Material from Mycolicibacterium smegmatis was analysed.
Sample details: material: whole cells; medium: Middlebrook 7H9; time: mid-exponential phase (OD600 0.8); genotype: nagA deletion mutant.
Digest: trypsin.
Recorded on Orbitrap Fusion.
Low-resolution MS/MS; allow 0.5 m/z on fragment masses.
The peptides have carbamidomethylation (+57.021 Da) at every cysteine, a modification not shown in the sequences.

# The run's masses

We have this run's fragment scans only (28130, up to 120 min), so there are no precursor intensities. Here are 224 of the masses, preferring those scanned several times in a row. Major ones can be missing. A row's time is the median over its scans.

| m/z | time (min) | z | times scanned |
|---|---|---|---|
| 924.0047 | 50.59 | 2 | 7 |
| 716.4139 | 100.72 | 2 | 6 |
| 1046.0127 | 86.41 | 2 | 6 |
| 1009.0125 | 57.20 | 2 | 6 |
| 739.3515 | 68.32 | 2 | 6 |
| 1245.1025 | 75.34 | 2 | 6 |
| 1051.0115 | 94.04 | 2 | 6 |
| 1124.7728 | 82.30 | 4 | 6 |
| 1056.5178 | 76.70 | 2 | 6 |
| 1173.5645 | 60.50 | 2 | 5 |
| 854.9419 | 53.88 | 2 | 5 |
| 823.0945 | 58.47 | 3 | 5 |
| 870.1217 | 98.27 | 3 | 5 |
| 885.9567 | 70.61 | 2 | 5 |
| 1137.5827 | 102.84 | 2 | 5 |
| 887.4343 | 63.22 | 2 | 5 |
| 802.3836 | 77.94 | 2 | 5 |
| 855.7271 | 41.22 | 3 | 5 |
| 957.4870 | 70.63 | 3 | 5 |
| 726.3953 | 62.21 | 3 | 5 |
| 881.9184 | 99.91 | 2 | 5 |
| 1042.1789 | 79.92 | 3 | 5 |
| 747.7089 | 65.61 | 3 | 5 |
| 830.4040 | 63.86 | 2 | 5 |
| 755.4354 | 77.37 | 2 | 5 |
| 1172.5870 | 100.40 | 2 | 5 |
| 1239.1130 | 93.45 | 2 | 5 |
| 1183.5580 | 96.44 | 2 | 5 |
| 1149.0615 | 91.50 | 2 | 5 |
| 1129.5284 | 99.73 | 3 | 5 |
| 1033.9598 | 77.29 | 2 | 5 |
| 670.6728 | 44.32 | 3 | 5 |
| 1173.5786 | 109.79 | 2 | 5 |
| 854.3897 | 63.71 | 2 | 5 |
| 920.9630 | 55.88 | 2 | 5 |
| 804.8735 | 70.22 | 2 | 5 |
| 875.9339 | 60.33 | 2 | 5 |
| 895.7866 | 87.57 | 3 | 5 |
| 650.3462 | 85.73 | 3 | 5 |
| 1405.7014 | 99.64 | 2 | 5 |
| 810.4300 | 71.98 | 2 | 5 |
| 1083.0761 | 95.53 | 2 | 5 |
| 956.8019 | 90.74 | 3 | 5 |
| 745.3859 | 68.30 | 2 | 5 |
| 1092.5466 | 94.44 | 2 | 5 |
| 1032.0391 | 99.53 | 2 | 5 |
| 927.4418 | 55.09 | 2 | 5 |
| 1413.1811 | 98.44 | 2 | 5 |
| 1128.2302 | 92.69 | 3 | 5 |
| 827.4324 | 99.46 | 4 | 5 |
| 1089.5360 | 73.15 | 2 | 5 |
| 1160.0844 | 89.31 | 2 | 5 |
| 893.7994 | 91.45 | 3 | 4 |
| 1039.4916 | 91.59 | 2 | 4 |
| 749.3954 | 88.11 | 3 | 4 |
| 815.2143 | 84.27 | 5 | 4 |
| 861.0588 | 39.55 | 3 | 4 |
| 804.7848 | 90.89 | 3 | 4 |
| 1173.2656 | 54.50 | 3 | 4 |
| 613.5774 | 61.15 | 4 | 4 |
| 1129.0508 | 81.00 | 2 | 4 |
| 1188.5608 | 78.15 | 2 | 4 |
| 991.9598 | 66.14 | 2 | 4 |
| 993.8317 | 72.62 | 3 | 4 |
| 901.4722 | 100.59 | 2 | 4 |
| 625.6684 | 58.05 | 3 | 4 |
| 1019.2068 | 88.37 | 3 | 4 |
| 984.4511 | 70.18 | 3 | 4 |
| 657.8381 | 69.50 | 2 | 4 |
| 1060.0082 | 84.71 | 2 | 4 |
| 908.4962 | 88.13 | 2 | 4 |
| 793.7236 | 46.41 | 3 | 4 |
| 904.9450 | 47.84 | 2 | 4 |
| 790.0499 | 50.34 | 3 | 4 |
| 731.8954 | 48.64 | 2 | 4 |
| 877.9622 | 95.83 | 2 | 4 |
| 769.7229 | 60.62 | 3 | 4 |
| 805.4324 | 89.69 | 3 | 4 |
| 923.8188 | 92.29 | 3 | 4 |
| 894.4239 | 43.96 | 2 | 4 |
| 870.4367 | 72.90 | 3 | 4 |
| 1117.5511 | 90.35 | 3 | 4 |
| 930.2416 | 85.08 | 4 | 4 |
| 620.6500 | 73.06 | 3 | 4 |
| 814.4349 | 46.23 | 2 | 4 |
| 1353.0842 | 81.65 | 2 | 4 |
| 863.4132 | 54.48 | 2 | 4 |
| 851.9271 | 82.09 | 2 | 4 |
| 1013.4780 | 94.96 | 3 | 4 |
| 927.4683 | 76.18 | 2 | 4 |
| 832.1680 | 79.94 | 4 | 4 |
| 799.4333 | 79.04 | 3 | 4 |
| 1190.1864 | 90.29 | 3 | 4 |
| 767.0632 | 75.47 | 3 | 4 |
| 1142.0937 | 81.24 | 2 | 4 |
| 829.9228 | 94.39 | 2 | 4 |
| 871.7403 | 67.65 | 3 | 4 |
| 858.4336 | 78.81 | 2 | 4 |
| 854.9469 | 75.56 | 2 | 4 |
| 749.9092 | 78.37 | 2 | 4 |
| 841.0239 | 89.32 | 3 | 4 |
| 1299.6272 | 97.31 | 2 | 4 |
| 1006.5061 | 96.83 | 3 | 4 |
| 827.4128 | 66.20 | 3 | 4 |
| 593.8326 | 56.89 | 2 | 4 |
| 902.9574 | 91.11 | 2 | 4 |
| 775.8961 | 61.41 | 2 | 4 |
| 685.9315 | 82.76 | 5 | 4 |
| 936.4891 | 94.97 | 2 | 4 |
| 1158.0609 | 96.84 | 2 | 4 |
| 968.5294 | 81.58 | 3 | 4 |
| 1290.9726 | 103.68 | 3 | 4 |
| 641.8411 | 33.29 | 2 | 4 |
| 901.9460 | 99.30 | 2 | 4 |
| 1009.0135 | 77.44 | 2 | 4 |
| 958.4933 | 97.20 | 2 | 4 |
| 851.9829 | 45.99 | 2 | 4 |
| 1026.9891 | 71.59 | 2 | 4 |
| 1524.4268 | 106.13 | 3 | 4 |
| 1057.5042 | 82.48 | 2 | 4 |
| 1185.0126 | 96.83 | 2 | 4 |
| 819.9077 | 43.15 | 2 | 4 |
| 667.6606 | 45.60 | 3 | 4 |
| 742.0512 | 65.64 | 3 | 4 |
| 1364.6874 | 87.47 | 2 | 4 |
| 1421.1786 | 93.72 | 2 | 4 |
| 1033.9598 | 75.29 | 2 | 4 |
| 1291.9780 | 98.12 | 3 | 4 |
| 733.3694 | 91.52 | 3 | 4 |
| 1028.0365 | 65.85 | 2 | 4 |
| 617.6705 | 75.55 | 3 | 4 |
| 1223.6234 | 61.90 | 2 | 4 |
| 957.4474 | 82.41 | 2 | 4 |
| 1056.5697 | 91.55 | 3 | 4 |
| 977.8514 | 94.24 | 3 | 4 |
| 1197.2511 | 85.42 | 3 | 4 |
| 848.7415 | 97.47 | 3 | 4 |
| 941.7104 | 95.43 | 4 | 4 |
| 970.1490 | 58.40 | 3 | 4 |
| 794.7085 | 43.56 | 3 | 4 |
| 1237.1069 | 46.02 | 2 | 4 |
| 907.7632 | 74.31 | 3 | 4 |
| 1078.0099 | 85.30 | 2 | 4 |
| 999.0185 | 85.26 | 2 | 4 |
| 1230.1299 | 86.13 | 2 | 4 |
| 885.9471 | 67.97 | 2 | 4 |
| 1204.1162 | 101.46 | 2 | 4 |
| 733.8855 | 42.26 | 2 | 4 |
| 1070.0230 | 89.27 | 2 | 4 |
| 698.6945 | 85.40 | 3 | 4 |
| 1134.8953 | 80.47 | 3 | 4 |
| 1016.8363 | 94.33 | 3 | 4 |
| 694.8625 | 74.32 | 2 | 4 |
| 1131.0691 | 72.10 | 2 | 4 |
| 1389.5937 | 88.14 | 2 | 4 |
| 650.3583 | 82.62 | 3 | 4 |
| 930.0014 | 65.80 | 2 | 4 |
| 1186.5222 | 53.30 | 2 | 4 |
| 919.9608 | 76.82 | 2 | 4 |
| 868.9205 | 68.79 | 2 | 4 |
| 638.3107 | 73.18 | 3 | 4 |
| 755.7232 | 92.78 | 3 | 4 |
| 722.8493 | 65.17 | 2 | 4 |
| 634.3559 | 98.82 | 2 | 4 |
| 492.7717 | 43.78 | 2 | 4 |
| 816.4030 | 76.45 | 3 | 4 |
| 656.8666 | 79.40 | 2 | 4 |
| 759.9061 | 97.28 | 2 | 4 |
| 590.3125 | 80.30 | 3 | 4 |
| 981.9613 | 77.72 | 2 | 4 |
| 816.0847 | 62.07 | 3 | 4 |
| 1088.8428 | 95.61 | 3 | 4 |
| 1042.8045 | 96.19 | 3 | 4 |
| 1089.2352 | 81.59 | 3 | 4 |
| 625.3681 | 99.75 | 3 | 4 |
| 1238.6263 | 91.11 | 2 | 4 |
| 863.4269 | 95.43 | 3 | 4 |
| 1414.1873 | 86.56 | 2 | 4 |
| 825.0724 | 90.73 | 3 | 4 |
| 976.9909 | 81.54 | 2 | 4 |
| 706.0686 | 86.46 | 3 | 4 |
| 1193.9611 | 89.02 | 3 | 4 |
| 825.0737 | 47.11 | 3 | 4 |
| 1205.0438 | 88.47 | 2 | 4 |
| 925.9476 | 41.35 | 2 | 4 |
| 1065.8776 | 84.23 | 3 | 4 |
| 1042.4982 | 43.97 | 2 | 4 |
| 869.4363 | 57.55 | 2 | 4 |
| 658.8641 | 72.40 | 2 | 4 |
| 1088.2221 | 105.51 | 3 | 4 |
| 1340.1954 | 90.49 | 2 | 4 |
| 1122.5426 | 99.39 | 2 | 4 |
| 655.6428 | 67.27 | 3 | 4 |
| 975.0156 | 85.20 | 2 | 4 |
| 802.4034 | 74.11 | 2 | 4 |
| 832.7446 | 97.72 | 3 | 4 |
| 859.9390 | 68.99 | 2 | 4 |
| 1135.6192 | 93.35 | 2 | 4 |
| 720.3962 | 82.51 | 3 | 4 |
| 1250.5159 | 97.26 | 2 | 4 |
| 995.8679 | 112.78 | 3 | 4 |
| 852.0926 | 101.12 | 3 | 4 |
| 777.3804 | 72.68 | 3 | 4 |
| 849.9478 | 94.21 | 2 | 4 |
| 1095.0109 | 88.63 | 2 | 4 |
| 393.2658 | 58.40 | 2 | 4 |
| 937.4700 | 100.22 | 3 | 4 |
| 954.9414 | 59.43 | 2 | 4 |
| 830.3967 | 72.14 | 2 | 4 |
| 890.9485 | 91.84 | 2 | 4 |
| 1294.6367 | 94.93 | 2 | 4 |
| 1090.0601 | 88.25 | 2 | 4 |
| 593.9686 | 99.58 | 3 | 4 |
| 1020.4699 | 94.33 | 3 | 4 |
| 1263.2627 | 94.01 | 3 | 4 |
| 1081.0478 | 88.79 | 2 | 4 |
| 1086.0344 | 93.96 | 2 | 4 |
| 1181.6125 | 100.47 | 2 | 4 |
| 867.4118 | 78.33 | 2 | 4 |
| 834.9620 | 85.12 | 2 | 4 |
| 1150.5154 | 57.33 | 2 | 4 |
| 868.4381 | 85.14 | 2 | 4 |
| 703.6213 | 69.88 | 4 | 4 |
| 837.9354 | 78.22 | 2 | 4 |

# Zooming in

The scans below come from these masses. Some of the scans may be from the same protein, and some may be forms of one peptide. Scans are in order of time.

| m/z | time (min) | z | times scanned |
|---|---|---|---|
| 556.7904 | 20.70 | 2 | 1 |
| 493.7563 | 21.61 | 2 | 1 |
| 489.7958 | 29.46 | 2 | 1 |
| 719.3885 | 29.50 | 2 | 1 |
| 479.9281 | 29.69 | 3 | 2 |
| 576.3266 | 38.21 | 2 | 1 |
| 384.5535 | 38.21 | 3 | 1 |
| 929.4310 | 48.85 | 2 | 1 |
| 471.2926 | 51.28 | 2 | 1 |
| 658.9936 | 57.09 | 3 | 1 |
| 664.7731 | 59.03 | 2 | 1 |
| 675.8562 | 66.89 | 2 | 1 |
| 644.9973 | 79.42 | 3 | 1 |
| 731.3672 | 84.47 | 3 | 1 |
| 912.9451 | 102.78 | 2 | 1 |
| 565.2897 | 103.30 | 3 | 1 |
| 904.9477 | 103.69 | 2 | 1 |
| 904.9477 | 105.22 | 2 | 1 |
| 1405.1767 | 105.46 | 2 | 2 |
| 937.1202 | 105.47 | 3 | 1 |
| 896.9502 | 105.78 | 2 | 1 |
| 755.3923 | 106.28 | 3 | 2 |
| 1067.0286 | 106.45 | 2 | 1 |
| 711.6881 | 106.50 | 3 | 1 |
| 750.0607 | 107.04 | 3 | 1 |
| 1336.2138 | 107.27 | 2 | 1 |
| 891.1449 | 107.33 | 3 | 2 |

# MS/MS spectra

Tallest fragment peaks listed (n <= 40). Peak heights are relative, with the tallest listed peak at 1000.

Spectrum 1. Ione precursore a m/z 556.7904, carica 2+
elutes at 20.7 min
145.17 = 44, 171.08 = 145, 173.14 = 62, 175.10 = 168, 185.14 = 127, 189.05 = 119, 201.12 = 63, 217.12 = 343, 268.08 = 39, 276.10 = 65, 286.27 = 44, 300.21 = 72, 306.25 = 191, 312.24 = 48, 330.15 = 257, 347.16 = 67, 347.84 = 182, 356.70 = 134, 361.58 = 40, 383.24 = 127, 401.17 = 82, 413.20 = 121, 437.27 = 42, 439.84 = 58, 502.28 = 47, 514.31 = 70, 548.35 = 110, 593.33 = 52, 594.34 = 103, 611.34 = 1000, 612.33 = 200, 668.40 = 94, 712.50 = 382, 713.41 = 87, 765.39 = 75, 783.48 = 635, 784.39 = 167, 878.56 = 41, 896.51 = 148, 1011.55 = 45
Ranking: {"TDIATPTHTR": 0.99}
Peaks accounted for:
175.10,y1
189.05,a2
217.12,b2
276.10,y2
306.25,y5++
312.24,b3-H2O
330.15,b3
347.84,y6-H2O++
356.70,y6++
383.24,b4-H2O
401.17,b4
413.20,y3
439.84,y8-H2O++
502.28,b5
514.31,y4
593.33,y5-H2O
594.34,y5-NH3
611.34,y5
612.33,y5 iso1
712.50,y6
713.41,y6 iso1
765.39,y7-H2O
783.48,y7
784.39,y7 iso1
878.56,y8-H2O
896.51,y8
1011.55,y9

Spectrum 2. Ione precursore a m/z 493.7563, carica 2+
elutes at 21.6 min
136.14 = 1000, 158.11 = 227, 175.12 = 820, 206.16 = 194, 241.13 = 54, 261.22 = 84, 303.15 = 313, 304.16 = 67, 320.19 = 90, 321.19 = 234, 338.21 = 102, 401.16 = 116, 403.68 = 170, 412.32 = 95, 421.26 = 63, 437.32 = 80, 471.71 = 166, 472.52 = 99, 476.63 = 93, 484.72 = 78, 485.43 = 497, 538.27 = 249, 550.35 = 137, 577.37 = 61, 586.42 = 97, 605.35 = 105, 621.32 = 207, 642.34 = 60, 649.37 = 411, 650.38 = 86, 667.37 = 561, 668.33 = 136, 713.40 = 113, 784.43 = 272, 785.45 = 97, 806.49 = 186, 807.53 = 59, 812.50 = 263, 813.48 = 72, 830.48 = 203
Ranking: {"YRETVYR": 0.99}
Peaks accounted for:
158.11,y1-NH3
175.12,y1
303.15,b2-NH3
320.19,b2
321.19,y2-NH3
338.21,y2
412.32,y6++
421.26,a3
437.32,y3
484.72,parent-H2O++
538.27,y4
550.35,b4
621.32,a5
649.37,b5
667.37,y5
668.33,y5 iso1
784.43,a6
806.49,y6-NH3
807.53,y6-NH3 iso1
812.50,b6
813.48,b6 iso1

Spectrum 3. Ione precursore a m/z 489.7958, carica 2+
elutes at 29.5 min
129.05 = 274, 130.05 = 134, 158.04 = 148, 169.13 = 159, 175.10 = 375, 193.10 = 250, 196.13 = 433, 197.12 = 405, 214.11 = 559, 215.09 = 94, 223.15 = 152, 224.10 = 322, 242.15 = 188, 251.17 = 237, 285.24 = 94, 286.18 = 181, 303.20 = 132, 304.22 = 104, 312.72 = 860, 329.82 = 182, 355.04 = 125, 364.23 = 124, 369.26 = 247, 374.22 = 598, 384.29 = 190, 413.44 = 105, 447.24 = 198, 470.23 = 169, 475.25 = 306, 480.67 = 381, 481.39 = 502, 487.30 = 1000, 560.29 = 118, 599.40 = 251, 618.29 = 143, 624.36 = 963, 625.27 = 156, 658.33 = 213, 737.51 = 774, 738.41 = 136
Ranking: {"QLLHLAQR": 0.99}
Peaks accounted for:
175.10,y1
214.11,a2
224.10,b2-H2O
242.15,b2
285.24,y2-H2O
286.18,y2-NH3
303.20,y2
312.72,y5++
369.26,y6++
374.22,y3
470.23,y4-NH3
475.25,b4-NH3
480.67,parent-H2O++
487.30,y4
624.36,y5
625.27,y5 iso1
658.33,b6-H2O
737.51,y6
738.41,y6 iso1

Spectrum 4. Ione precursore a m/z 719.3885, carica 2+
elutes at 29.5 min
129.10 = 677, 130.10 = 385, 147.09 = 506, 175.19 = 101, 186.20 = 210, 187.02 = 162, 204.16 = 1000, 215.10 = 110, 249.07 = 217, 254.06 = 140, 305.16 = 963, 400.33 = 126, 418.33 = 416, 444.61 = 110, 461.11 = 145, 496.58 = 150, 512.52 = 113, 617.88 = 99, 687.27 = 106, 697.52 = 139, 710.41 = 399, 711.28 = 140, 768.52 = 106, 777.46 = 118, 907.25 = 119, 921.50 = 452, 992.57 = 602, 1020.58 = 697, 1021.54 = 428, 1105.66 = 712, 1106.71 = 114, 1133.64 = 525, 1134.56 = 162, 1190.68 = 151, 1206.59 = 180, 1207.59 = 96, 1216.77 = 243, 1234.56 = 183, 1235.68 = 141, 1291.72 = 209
Ranking: {"ITNRYESGVLTGK": 0.99}
Peaks accounted for:
129.10,y1-H2O
147.09,y1
186.20,y2-H2O
204.16,y2
215.10,b2
305.16,y3
400.33,y4-H2O
418.33,y4
617.88,b11++
710.41,parent-H2O++
777.46,b6
921.50,b8
1020.58,b9
1021.54,b9 iso1
1133.64,b10
1134.56,b10 iso1
1206.59,y11-NH3 or a11
1234.56,b11
1235.68,b11 iso1
1291.72,b12

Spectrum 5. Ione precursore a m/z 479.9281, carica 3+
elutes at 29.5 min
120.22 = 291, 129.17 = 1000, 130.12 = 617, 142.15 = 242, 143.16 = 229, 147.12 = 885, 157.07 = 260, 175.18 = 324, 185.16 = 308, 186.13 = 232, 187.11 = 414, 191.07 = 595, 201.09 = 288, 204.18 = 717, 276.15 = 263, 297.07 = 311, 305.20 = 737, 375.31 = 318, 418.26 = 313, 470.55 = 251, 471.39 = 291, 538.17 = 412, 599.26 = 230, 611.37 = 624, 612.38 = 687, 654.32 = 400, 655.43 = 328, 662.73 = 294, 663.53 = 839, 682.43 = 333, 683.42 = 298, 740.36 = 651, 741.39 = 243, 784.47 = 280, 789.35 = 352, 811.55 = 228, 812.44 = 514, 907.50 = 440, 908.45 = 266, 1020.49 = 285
The same neutral mass as scan 4, at another charge and at about the same time. Shared peaks include that scan's b9, y1, y2, y3 and y4.
Ranking: {"ITNRYESGVLTGK": 0.99}
Peaks accounted for:
129.17,y1-H2O
147.12,y1
187.11,a2
204.18,y2
305.20,y3
418.26,y4
612.38,y11++
662.73,y12++
1020.49,b9

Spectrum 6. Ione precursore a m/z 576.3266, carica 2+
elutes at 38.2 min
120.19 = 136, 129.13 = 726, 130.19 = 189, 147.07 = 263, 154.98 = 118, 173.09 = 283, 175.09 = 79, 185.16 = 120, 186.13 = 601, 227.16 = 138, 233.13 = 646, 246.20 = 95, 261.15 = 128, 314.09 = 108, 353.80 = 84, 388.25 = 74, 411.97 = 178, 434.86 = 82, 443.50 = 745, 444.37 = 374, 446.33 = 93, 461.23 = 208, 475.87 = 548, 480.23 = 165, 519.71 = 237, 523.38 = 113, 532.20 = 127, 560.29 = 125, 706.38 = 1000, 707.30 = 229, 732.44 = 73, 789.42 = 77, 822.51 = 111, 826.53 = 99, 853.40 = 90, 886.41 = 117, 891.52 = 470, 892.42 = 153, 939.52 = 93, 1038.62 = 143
Ranking: {"LFGKPESFVK": 0.99}
Peaks accounted for:
120.19,imm. F
129.13,y1-H2O
147.07,y1
233.13,a2
246.20,y2
261.15,b2
353.80,y6++
446.33,b4
480.23,y4
519.71,y9++
706.38,y6
707.30,y6 iso1
891.52,y8
892.42,y8 iso1
1038.62,y9

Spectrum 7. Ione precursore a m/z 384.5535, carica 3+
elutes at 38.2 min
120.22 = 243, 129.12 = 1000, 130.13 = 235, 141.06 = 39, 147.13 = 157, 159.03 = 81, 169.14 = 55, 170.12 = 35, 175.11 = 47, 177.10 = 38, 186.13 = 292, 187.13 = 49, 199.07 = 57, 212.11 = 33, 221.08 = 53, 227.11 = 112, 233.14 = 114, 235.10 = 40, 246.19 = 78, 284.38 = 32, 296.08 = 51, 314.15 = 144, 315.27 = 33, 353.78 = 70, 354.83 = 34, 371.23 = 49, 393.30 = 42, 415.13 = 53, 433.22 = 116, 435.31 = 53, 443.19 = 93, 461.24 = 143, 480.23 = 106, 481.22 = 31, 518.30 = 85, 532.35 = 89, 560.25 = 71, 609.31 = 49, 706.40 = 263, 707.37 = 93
The same neutral mass as scan 6, at another charge and at about the same time. The peaks in common include that scan's y1, y2, y4, y6 and y6++.
Ranking: {"LFGKPESFVK": 0.99}
Peaks accounted for:
120.22,imm. F
129.12,y1-H2O
147.13,y1
233.14,a2
246.19,y2
353.78,y6++
393.30,y3
480.23,y4
481.22,y4 iso1
609.31,y5
706.40,y6
707.37,y6 iso1

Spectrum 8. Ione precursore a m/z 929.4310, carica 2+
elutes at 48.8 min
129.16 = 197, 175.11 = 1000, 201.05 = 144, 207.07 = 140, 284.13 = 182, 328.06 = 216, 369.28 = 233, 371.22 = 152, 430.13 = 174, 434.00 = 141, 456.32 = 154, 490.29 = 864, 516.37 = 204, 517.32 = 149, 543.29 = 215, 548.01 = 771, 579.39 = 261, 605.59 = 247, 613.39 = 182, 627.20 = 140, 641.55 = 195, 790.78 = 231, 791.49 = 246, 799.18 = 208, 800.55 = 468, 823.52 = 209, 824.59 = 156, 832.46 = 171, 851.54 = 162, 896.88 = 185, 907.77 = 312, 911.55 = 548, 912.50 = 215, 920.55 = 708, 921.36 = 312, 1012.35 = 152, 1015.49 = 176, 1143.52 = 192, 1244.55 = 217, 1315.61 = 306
Ranking: {"GADGEIATQFCEPIGHR": 0.99}
Peaks accounted for:
129.16,b2
175.11,y1
284.13,b4-NH3
369.28,y3
430.13,b5
543.29,b6
579.39,y5
920.55,parent-H2O++
1015.49,y8
1143.52,y9
1244.55,y10
1315.61,y11

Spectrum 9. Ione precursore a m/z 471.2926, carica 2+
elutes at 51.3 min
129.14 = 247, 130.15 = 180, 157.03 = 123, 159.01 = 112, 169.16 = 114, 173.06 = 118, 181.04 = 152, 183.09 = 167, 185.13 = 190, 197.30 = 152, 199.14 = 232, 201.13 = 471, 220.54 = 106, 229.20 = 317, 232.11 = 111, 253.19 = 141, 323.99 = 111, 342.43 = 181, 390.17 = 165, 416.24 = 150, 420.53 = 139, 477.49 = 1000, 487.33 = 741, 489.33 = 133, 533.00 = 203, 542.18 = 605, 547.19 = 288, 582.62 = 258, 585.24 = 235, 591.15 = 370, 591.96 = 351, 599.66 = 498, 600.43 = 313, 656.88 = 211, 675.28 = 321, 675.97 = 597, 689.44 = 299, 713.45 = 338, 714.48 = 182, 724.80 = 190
Ranking: {"EVLIALQR": 0.60}
Peaks accounted for:
201.13,a2
229.20,b2
416.24,y3
487.33,y4
600.43,y5
713.45,y6
714.48,y6 iso1

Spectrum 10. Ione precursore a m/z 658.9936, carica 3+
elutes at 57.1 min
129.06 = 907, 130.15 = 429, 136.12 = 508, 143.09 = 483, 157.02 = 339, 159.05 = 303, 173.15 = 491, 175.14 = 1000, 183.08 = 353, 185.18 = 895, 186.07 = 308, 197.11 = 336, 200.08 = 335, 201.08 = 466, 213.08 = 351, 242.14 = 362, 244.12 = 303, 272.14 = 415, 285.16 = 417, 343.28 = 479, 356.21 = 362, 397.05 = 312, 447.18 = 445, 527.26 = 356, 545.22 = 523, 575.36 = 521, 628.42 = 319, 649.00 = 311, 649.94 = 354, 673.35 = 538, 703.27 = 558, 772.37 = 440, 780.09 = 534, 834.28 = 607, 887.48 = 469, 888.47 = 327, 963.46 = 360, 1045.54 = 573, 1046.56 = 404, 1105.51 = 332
Ranking: {"AVNAGGVATSALEMQQNASR": 0.90}
Peaks accounted for:
143.09,a2
175.14,y1
285.16,b3
356.21,b4
447.18,y4
575.36,y5
703.27,y6
834.28,y7
963.46,y8

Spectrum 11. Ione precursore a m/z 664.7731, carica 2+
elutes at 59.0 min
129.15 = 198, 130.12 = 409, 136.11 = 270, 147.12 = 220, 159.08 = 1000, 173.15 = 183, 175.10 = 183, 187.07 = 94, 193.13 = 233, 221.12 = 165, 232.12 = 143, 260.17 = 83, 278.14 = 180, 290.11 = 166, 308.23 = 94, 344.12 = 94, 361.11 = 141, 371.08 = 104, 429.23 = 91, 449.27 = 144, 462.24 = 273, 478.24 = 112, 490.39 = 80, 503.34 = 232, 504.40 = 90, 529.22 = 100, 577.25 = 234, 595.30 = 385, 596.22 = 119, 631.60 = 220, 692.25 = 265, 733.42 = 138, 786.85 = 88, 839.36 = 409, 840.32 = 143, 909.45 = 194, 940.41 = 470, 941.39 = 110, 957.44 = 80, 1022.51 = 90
Ranking: {"DSWTFDDTEGR": 0.99}
Peaks accounted for:
159.08,imm. W
175.10,y1 or a2
232.12,y2
344.12,y3-NH3
361.11,a3 or y3
371.08,b3-H2O
462.24,y4
490.39,b4
577.25,y5
692.25,y6
839.36,y7
840.32,y7 iso1
940.41,y8
941.39,y8 iso1

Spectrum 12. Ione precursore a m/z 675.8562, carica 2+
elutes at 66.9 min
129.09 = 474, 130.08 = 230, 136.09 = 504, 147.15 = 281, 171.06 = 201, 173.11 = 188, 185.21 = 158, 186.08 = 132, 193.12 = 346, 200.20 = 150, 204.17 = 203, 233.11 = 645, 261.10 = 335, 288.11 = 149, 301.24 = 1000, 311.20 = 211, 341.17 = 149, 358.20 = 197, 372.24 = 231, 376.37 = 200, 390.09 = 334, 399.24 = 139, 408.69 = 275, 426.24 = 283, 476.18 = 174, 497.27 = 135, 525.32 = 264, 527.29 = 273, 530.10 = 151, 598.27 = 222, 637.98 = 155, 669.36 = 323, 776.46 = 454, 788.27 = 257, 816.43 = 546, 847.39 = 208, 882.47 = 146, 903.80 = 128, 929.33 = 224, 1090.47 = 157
Ranking: {"LFDQAGVTFAPGK": 0.99}
Peaks accounted for:
129.09,y1-H2O
147.15,y1
204.17,y2
233.11,a2
261.10,b2
301.24,y3
358.20,b3-H2O
372.24,y4
376.37,b3
476.18,a4
776.46,y8
847.39,y9
1090.47,y11

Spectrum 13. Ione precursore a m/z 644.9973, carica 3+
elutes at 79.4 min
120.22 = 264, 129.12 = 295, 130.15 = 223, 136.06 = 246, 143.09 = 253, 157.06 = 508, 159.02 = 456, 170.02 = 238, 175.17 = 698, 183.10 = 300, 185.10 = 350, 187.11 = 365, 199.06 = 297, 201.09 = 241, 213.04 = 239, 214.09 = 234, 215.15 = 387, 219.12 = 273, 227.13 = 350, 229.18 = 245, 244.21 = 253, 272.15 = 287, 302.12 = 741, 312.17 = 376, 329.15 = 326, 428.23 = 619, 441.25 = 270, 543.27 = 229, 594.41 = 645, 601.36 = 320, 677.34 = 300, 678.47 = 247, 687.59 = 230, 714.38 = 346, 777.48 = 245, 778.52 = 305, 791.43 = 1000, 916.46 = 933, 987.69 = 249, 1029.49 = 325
Ranking: {"RTNDNLSDLIFTDVPGR": 0.99}
Peaks accounted for:
120.22,imm. F
129.12,a1
157.06,y1-H2O
175.17,y1
244.21,b4++
272.15,y5++
312.17,y3-NH3
329.15,y3
428.23,y4
543.27,y5
601.36,b5
714.38,b6
791.43,y7
916.46,b8
1029.49,b9

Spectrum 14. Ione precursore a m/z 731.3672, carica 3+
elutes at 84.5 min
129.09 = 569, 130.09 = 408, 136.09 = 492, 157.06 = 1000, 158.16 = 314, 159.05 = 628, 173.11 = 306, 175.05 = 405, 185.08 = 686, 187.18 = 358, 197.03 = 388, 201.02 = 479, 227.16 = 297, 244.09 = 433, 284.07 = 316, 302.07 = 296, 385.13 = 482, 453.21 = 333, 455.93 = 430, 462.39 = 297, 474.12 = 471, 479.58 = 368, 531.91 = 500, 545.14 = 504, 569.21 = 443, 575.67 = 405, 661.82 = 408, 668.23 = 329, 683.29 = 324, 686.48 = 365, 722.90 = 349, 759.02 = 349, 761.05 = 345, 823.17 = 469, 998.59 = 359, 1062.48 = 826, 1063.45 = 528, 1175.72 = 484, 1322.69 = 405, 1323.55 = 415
Ranking: {"IADGETALVFLGGEESHAFTK": 0.90}
Peaks accounted for:
129.09,y1-H2O
157.06,a2
185.08,b2
302.07,y5++
531.91,y10++
661.82,y12++
1062.48,y10
1063.45,y10 iso1
1175.72,y11
1322.69,y12
1323.55,y12 iso1

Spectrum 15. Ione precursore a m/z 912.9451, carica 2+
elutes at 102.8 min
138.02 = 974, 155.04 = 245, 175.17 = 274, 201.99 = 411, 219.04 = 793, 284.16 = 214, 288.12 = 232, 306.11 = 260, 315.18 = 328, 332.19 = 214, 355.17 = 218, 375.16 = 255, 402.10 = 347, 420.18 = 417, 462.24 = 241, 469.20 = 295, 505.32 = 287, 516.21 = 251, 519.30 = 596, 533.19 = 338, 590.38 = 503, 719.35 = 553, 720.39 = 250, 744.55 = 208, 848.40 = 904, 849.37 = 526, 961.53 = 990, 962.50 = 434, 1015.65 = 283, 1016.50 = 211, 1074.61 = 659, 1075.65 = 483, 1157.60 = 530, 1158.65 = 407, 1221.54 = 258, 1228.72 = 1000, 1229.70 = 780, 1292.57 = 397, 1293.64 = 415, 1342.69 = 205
Ranking: {"AM[Oxidation]SNIAM[Oxidation]LLEEAGSSLR": 0.99}
Peaks accounted for:
175.17,y1
219.04,b2
288.12,b3-H2O or y2
306.11,b3
375.16,y3
402.10,b4-H2O
420.18,b4
462.24,y4
505.32,a5
516.21,b5-NH3
519.30,y5
533.19,b5
590.38,y6
719.35,y7
720.39,y7 iso1
848.40,y8
849.37,y8 iso1
961.53,y9
962.50,y9 iso1
1074.61,y10
1075.65,y10 iso1
1221.54,y11
1292.57,y12

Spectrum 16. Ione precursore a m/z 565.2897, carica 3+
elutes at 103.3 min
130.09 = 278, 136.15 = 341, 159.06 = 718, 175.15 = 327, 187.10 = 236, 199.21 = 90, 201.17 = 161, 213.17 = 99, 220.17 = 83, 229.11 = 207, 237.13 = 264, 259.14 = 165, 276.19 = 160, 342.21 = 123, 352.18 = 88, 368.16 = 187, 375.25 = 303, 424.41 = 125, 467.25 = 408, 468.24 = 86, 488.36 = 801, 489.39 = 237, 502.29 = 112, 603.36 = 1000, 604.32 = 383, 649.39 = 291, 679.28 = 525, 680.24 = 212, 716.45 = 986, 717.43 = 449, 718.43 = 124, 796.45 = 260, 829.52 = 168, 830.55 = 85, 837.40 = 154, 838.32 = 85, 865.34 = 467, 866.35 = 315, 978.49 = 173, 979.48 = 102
Ranking: {"VHDDPDWLLDLVTR": 0.99}
Peaks accounted for:
159.06,imm. W
175.15,y1
237.13,b2
259.14,y2-NH3
276.19,y2
352.18,b3
375.25,y3
424.41,b7-H2O++
467.25,b4
468.24,b4 iso1
488.36,y4
489.39,y4 iso1
603.36,y5
604.32,y5 iso1
679.28,b6
680.24,b6 iso1
716.45,y6
717.43,y6 iso1
829.52,y7
830.55,y7 iso1
865.34,b7
866.35,b7 iso1
978.49,b8
979.48,b8 iso1

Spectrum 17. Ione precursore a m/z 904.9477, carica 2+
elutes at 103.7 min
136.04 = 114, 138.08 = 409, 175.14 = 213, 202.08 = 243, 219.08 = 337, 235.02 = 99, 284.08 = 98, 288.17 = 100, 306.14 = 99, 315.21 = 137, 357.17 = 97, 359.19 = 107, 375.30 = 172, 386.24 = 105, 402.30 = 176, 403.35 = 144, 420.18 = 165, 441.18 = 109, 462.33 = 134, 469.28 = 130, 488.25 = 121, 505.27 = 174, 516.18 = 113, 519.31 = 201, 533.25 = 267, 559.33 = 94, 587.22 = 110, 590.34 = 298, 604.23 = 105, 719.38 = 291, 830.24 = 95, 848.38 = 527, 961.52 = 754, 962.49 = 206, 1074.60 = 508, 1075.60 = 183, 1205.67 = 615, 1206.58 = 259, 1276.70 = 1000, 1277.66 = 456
Against scan 15, this peptide measures about 15.99 Da lighter. Shared peaks include scan 15's y1, y3, y4, y5, y6, y7, y9 and y10. Moved by the same mass: scan 15's y11 to 1205.67, y12 to 1276.70.
Ranking: {"AM[Oxidation]SNIAMLLEEAGSSLR": 0.99}
Peaks accounted for:
175.14,y1
219.08,b2
288.17,b3-H2O or y2
306.14,b3
357.17,y3-H2O
375.30,y3
402.30,b4-H2O
420.18,b4
462.33,y4
505.27,a5
516.18,b5-NH3
519.31,y5
533.25,b5
587.22,b6-NH3
590.34,y6
604.23,b6
719.38,y7
848.38,y8 or b8
961.52,y9
962.49,y9 iso1
1074.60,y10
1075.60,y10 iso1
1205.67,y11
1206.58,y11 iso1
1276.70,y12
1277.66,y12 iso1

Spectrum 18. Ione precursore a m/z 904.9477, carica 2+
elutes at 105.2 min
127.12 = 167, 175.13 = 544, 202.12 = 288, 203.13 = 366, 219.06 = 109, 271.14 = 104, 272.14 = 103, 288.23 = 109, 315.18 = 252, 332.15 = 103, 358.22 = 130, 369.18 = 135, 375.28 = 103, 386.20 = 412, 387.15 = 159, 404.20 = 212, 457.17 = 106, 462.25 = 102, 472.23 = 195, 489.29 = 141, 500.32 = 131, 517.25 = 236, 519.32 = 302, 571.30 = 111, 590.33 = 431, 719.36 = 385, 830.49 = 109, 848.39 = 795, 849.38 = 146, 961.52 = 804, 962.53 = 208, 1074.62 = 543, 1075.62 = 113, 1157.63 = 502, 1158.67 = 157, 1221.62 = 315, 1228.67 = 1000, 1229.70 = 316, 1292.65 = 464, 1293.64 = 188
The same precursor as scan 17, but 2 min later. A modification may sit on another residue here, which would move the fragments between the two sites. Recurring here: scan 17's y3, y4, y5, y6, y7, y9 and y10.
Ranking: {"AMSNIAM[Oxidation]LLEEAGSSLR": 0.99}
Peaks accounted for:
175.13,y1 or a2
203.13,b2
271.14,y2-NH3
288.23,y2
358.22,y3-NH3
375.28,y3
386.20,b4-H2O
404.20,b4
462.25,y4
472.23,y9-H2O++
489.29,a5
500.32,b5-NH3
517.25,b5
519.32,y5
571.30,b6-NH3
590.33,y6
719.36,y7
830.49,b8-H2O or y8-H2O
848.39,y8
849.38,y8 iso1
961.52,y9
962.53,y9 iso1
1074.62,y10
1075.62,y10 iso1
1221.62,y11
1292.65,y12
1293.64,y12 iso1

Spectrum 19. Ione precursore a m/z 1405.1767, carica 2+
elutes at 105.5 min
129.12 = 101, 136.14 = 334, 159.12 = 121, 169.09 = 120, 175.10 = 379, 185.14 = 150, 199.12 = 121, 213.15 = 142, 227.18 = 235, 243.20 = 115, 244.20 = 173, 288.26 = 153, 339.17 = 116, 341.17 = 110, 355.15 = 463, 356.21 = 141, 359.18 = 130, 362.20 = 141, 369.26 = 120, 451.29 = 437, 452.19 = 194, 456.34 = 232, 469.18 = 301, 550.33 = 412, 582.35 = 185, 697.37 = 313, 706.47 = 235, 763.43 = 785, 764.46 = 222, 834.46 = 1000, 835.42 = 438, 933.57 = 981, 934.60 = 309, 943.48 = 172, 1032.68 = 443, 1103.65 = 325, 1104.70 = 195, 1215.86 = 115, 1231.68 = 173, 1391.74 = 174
Ranking: {"DTYPEQNLDNDLCQAVVAGGVVYLR": 0.99}
Peaks accounted for:
136.14,imm. Y
175.10,y1
199.12,b2-H2O
288.26,y2
362.20,b3-H2O
451.29,y3
550.33,y4
706.47,y6
763.43,y7
764.46,y7 iso1
834.46,y8
835.42,y8 iso1
933.57,y9
934.60,y9 iso1
943.48,b8-H2O
1032.68,y10
1103.65,y11
1104.70,y11 iso1
1215.86,y22++
1231.68,y12
1391.74,y13

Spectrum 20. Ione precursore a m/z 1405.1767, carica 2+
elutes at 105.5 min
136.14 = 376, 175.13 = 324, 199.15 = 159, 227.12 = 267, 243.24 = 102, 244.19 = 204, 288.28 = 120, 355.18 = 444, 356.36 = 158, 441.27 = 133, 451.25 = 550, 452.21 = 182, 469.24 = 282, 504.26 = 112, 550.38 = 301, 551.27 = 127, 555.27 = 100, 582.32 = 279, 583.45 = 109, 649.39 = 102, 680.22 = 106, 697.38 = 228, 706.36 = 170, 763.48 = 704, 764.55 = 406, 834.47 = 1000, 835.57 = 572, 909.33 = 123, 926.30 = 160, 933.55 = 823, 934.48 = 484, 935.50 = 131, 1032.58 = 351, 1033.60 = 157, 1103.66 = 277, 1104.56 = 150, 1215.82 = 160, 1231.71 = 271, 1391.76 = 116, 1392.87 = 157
Same precursor as scan 19 and at about the same time. Shared peaks include scan 19's y7, y8, y9, y10, y11, y12, y13 and y22++.
Ranking: {"DTYPEQNLDNDLCQAVVAGGVVYLR": 0.99}
Peaks accounted for:
136.14,imm. Y
175.13,y1
199.15,b2-H2O
288.28,y2
451.25,y3
452.21,y3 iso1
550.38,y4
551.27,y4 iso1
649.39,y5
706.36,y6
763.48,y7
764.55,y7 iso1
834.47,y8
835.57,y8 iso1
933.55,y9
934.48,y9 iso1
1032.58,y10
1033.60,y10 iso1
1103.66,y11
1104.56,y11 iso1
1215.82,y22++
1231.71,y12
1391.76,y13

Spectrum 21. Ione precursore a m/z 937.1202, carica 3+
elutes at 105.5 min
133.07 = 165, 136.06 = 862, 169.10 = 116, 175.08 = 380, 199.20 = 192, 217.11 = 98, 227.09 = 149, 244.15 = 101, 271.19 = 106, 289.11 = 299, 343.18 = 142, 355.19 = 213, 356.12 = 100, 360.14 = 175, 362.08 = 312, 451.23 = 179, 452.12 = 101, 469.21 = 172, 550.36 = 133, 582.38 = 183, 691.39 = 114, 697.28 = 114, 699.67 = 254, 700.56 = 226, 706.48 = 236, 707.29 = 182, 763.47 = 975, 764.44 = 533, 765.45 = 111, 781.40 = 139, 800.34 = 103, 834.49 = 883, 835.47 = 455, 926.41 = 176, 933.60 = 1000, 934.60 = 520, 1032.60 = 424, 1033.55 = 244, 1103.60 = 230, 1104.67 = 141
The same neutral mass as scan 19, at another charge and at about the same time. The peaks in common include that scan's y3, y4, y6, y7, y8, y9, y10 and y11.
Ranking: {"DTYPEQNLDNDLCQAVVAGGVVYLR": 0.90}
Peaks accounted for:
136.06,imm. Y
175.08,y1
217.11,b2
271.19,y2-NH3
362.08,b3-H2O
451.23,y3
550.36,y4
706.48,y6
763.47,y7
764.44,y7 iso1
834.49,y8
835.47,y8 iso1
933.60,y9
934.60,y9 iso1
1032.60,y10
1033.55,y10 iso1
1103.60,y11
1104.67,y11 iso1

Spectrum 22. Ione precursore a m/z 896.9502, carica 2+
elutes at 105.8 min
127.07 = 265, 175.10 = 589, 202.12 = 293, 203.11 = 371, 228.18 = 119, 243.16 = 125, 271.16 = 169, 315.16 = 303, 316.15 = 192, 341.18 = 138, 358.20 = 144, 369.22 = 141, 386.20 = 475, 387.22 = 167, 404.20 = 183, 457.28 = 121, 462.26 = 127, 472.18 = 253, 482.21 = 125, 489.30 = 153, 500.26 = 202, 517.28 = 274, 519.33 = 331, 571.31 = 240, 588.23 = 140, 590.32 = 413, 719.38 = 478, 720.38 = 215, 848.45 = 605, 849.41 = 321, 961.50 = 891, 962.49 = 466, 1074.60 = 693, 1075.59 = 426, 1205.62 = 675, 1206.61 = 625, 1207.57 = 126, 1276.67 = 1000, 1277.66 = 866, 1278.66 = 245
Compared with scan 17, this peptide measures about 16.00 Da lighter. Shared peaks include scan 17's y4, y5, y6, y9, y10, y11 and y12. Shifted by that mass: scan 17's b2 to 203.11, b4 to 404.20, b5 to 517.28, b6 to 588.23.
Ranking: {"AMSNIAMLLEEAGSSLR": 0.99}
Peaks accounted for:
175.10,y1 or a2
203.11,b2
271.16,y2-NH3
358.20,y3-NH3
386.20,b4-H2O
404.20,b4
462.26,y4
489.30,a5
500.26,b5-NH3
517.28,b5
519.33,y5
571.31,b6-NH3
588.23,b6
590.32,y6
719.38,y7 or b7
848.45,y8
849.41,y8 iso1
961.50,y9
962.49,y9 iso1
1074.60,y10
1075.59,y10 iso1
1205.62,y11
1206.61,y11 iso1
1276.67,y12
1277.66,y12 iso1

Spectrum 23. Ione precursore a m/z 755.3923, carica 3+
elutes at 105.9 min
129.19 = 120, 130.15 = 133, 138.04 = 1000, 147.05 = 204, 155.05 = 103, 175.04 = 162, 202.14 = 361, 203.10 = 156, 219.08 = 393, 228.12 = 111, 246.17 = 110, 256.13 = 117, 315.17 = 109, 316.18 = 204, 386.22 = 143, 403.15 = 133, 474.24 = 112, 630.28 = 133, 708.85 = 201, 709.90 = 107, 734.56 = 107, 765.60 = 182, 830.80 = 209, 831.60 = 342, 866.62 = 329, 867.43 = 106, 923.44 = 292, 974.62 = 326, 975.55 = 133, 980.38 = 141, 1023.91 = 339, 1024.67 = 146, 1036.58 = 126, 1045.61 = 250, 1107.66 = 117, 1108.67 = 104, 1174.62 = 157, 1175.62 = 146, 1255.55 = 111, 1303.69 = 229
Compared with scan 17, the neutral mass is about 455.27 Da heavier. Recurring here: that scan's b2. Moved by the same mass: scan 17's y1 to 630.28 (y5 here), y5 to 974.62 (y9 here), y6 to 1045.61 (y10 here), y7 to 1174.62 (y11 here).
Ranking: {"AM[Oxidation]SNIAMLLEEAGSSLRDIVK": 0.99}
Peaks accounted for:
129.19,y1-H2O
130.15,y1-NH3
147.05,y1
219.08,b2
228.12,y2-H2O
246.17,y2
316.18,y5++
403.15,b4-NH3
474.24,y4
630.28,y5
708.85,y13++ or b14-H2O++
765.60,y14++
830.80,y15++
866.62,y16++
923.44,y17++
974.62,y9
975.55,y9 iso1
980.38,y18++
1023.91,y19++
1045.61,y10
1174.62,y11
1175.62,y11 iso1
1303.69,y12

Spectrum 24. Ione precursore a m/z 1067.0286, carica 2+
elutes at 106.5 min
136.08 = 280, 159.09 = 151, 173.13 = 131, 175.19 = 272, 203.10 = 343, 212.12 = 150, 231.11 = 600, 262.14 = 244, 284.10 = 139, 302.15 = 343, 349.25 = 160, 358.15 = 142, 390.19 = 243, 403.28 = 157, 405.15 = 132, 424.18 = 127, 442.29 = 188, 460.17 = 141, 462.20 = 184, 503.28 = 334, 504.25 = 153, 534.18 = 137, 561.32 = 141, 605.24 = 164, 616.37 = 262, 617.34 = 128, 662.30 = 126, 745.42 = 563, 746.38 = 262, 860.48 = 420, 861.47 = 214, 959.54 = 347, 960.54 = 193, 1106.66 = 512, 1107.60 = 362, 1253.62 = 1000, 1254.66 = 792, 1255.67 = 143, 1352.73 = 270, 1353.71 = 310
Ranking: {"TEATGYGTVFFVDEILQSR": 0.99}
Peaks accounted for:
136.08,imm. Y
175.19,y1
203.10,a2
231.11,b2
262.14,y2
284.10,b3-H2O
302.15,b3
390.19,y3
403.28,b4
442.29,b5-H2O
460.17,b5
503.28,y4
504.25,y4 iso1
605.24,b6-H2O
616.37,y5
617.34,y5 iso1
662.30,b7-H2O
745.42,y6
746.38,y6 iso1
860.48,y7
861.47,y7 iso1
959.54,y8
960.54,y8 iso1
1106.66,y9
1107.60,y9 iso1
1253.62,y10
1254.66,y10 iso1
1352.73,y11

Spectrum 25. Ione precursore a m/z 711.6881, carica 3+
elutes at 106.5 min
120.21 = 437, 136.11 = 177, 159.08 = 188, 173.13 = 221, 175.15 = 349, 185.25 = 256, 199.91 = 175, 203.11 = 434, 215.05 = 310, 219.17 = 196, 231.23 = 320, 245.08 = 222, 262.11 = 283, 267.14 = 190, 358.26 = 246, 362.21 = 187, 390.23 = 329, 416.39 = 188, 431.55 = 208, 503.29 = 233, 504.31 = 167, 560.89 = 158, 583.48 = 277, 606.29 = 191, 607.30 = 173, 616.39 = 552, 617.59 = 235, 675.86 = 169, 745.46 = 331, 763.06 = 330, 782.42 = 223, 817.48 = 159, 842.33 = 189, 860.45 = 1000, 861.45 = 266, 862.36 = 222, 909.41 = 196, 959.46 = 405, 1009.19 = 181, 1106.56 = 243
Same neutral mass as scan 24, in a different charge state and at about the same time. Shared peaks include that scan's y2, y3, y4, y5, y6, y7, y8 and y9.
Ranking: {"TEATGYGTVFFVDEILQSR": 0.99}
Peaks accounted for:
120.21,imm. F
136.11,imm. Y
175.15,y1
203.11,a2
231.23,b2
245.08,y2-NH3
262.11,y2
390.23,y3
503.29,y4
616.39,y5
745.46,y6
860.45,y7
861.45,y7 iso1
959.46,y8
1106.56,y9

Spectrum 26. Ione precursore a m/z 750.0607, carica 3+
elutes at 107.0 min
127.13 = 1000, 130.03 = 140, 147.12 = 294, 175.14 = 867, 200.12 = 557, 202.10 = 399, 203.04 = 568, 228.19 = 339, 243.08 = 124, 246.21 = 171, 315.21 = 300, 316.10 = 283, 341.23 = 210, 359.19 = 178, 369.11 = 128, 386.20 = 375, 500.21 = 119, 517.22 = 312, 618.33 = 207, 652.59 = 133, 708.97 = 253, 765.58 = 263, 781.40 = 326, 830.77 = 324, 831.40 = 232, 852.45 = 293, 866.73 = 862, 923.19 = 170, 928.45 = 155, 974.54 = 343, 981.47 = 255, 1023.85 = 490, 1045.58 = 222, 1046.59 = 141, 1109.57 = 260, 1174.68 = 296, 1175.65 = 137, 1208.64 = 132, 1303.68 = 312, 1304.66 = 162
Compared with scan 23, this peptide measures about 15.99 Da lighter. Shared peaks include that scan's y10, y11, y12, y14++, y15++, y16++, y17++ and y19++. Moved by the same mass: that scan's b2 to 203.04.
Ranking: {"AMSNIAMLLEEAGSSLRDIVK": 0.99}
Peaks accounted for:
130.03,y1-NH3
147.12,y1
175.14,a2
203.04,b2
228.19,y2-H2O
246.21,y2
341.23,y3-H2O
359.19,y3
386.20,b4-H2O or y11-H2O+++
500.21,b5-NH3
517.22,b5
652.59,y12++
708.97,y13++
765.58,y14++
830.77,y15++
866.73,y16++
923.19,y17++
928.45,b9-NH3
974.54,y9
1023.85,y19++
1045.58,y10
1046.59,y10 iso1
1174.68,y11
1175.65,y11 iso1
1303.68,y12
1304.66,y12 iso1

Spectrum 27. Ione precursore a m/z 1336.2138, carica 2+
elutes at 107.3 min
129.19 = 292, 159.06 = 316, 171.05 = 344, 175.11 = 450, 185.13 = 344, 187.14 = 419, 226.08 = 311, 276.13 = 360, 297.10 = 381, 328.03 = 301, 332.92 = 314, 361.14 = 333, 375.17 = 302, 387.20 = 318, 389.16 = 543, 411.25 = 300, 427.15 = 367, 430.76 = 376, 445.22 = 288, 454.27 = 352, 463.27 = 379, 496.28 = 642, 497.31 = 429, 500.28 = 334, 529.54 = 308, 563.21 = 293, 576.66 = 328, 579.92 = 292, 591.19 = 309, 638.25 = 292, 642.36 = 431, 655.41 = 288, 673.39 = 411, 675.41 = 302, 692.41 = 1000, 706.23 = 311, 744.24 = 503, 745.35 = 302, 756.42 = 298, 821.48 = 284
Ranking: {"AGIFQGVQPSAVAALAQQLEPVSFSR": 0.90}
Peaks accounted for:
129.19,b2
175.11,y1
389.16,b4
496.28,y4
500.28,b5-NH3
655.41,b7-H2O
673.39,b7
692.41,y6
821.48,y7

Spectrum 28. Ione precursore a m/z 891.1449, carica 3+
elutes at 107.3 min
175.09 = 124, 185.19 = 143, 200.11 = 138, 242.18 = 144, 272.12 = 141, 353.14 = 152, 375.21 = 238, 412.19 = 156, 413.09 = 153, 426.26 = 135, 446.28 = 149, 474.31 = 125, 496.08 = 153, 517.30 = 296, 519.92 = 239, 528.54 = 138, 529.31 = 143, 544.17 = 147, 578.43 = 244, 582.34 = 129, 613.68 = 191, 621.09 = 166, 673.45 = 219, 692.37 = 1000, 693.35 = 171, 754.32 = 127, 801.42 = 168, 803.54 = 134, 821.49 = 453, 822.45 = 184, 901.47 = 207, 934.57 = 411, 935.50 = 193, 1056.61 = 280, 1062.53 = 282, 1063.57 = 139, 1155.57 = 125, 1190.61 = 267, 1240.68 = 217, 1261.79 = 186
Same neutral mass as scan 27, in a different charge state and at about the same time. The peaks in common include scan 27's b7, y1, y4, y6 and y7.
Ranking: {"AGIFQGVQPSAVAALAQQLEPVSFSR": 0.99}
Peaks accounted for:
175.09,y1
242.18,b3
496.08,y4
517.30,b5
578.43,b12++ or y5-NH3
613.68,b13++
673.45,b7
692.37,y6
693.35,y6 iso1
801.42,b8
821.49,y7
822.45,y7 iso1
934.57,y8
935.50,y8 iso1
1056.61,b11
1062.53,y9
1063.57,y9 iso1
1155.57,b12
1190.61,y10
1261.79,y11

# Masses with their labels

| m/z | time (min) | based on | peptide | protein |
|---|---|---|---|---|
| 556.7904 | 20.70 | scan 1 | TDIATPTHTR | Endoribonuclease L-PSP superfamily protein (A0QT19) |
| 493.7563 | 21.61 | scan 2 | YRETVYR | Endoribonuclease L-PSP superfamily protein (A0QT19) |
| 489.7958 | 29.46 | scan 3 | QLLHLAQR | CRP-like cAMP-activated global transcriptional regulator (A0QPW2) |
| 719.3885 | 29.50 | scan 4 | ITNRYESGVLTGK | Glutamate dehydrogenase (I7GFB9) |
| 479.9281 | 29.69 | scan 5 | ITNRYESGVLTGK | Glutamate dehydrogenase (I7GFB9) |
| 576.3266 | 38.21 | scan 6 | LFGKPESFVK | purT |
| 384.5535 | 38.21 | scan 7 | LFGKPESFVK | purT |
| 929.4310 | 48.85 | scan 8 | GADGEIATQFCEPIGHR | purT |
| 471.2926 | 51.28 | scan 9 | EVLIALQR (uncertain) | purT, if the peptide is right |
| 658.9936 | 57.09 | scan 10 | AVNAGGVATSALEMQQNASR | Glutamate dehydrogenase (I7GFB9) |
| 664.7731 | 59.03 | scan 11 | DSWTFDDTEGR | Glutamate dehydrogenase (I7GFB9) |
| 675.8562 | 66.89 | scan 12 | LFDQAGVTFAPGK | Glutamate dehydrogenase (I7GFB9) |
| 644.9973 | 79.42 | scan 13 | RTNDNLSDLIFTDVPGR | CRP-like cAMP-activated global transcriptional regulator (A0QPW2) |
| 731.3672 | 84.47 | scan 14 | IADGETALVFLGGEESHAFTK | O-ureido-D-serine cyclo-ligase (I7G1A1) |
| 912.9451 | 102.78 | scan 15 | AM[Oxidation]SNIAM[Oxidation]LLEEAGSSLR | Endoribonuclease L-PSP superfamily protein (A0QT19) |
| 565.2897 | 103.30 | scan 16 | VHDDPDWLLDLVTR | FMN-binding negative transcriptional regulator (I7G1Z5) |
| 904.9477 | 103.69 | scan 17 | AM[Oxidation]SNIAMLLEEAGSSLR | Endoribonuclease L-PSP superfamily protein (A0QT19) |
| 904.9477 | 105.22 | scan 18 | AMSNIAM[Oxidation]LLEEAGSSLR | Endoribonuclease L-PSP superfamily protein (A0QT19) |
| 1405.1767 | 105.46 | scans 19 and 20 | DTYPEQNLDNDLCQAVVAGGVVYLR | Endoribonuclease L-PSP superfamily protein (A0QT19) |
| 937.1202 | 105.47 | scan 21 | DTYPEQNLDNDLCQAVVAGGVVYLR | Endoribonuclease L-PSP superfamily protein (A0QT19) |
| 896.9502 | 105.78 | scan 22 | AMSNIAMLLEEAGSSLR | Endoribonuclease L-PSP superfamily protein (A0QT19) |
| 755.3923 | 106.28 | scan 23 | AM[Oxidation]SNIAMLLEEAGSSLRDIVK | Endoribonuclease L-PSP superfamily protein (A0QT19) |
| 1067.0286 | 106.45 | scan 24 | TEATGYGTVFFVDEILQSR | Glutamate dehydrogenase (I7GFB9) |
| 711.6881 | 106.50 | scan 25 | TEATGYGTVFFVDEILQSR | Glutamate dehydrogenase (I7GFB9) |
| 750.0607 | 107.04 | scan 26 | AMSNIAMLLEEAGSSLRDIVK | Endoribonuclease L-PSP superfamily protein (A0QT19) |
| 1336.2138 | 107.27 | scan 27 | AGIFQGVQPSAVAALAQQLEPVSFSR | CRP-like cAMP-activated global transcriptional regulator (A0QPW2) |
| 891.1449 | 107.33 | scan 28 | AGIFQGVQPSAVAALAQQLEPVSFSR | CRP-like cAMP-activated global transcriptional regulator (A0QPW2) |

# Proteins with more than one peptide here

- Scans 1, 2, 15, 17, 18, 19, 20, 21, 22, 23 and 26: 5 peptides of Endoribonuclease L-PSP superfamily protein (MSMEG_1681, A0QT19). These scans cover residues 4-13, 21-45, 70-90 and 100-106 of its 147 residues.
- Scans 3, 13, 27 and 28: 3 peptides of CRP-like cAMP-activated global transcriptional regulator (MSMEG_0539, A0QPW2). These scans cover residues 8-33, 133-149 and 153-160 of its 224 residues.
- Scans 4, 5, 10, 11, 12, 24 and 25: 5 peptides of Glutamate dehydrogenase (MSMEI_5292, I7GFB9). These scans cover residues 187-199, 210-228 and 359-402 of its 449 residues.
- Scans 6, 7 and 8: 2 peptides of Formate-dependent phosphoribosylglycinamide formyltransferase (purT, A0R2Y2). These scans cover residues 215-231 and 359-368 of its 400 residues. Scan 9 may belong here too.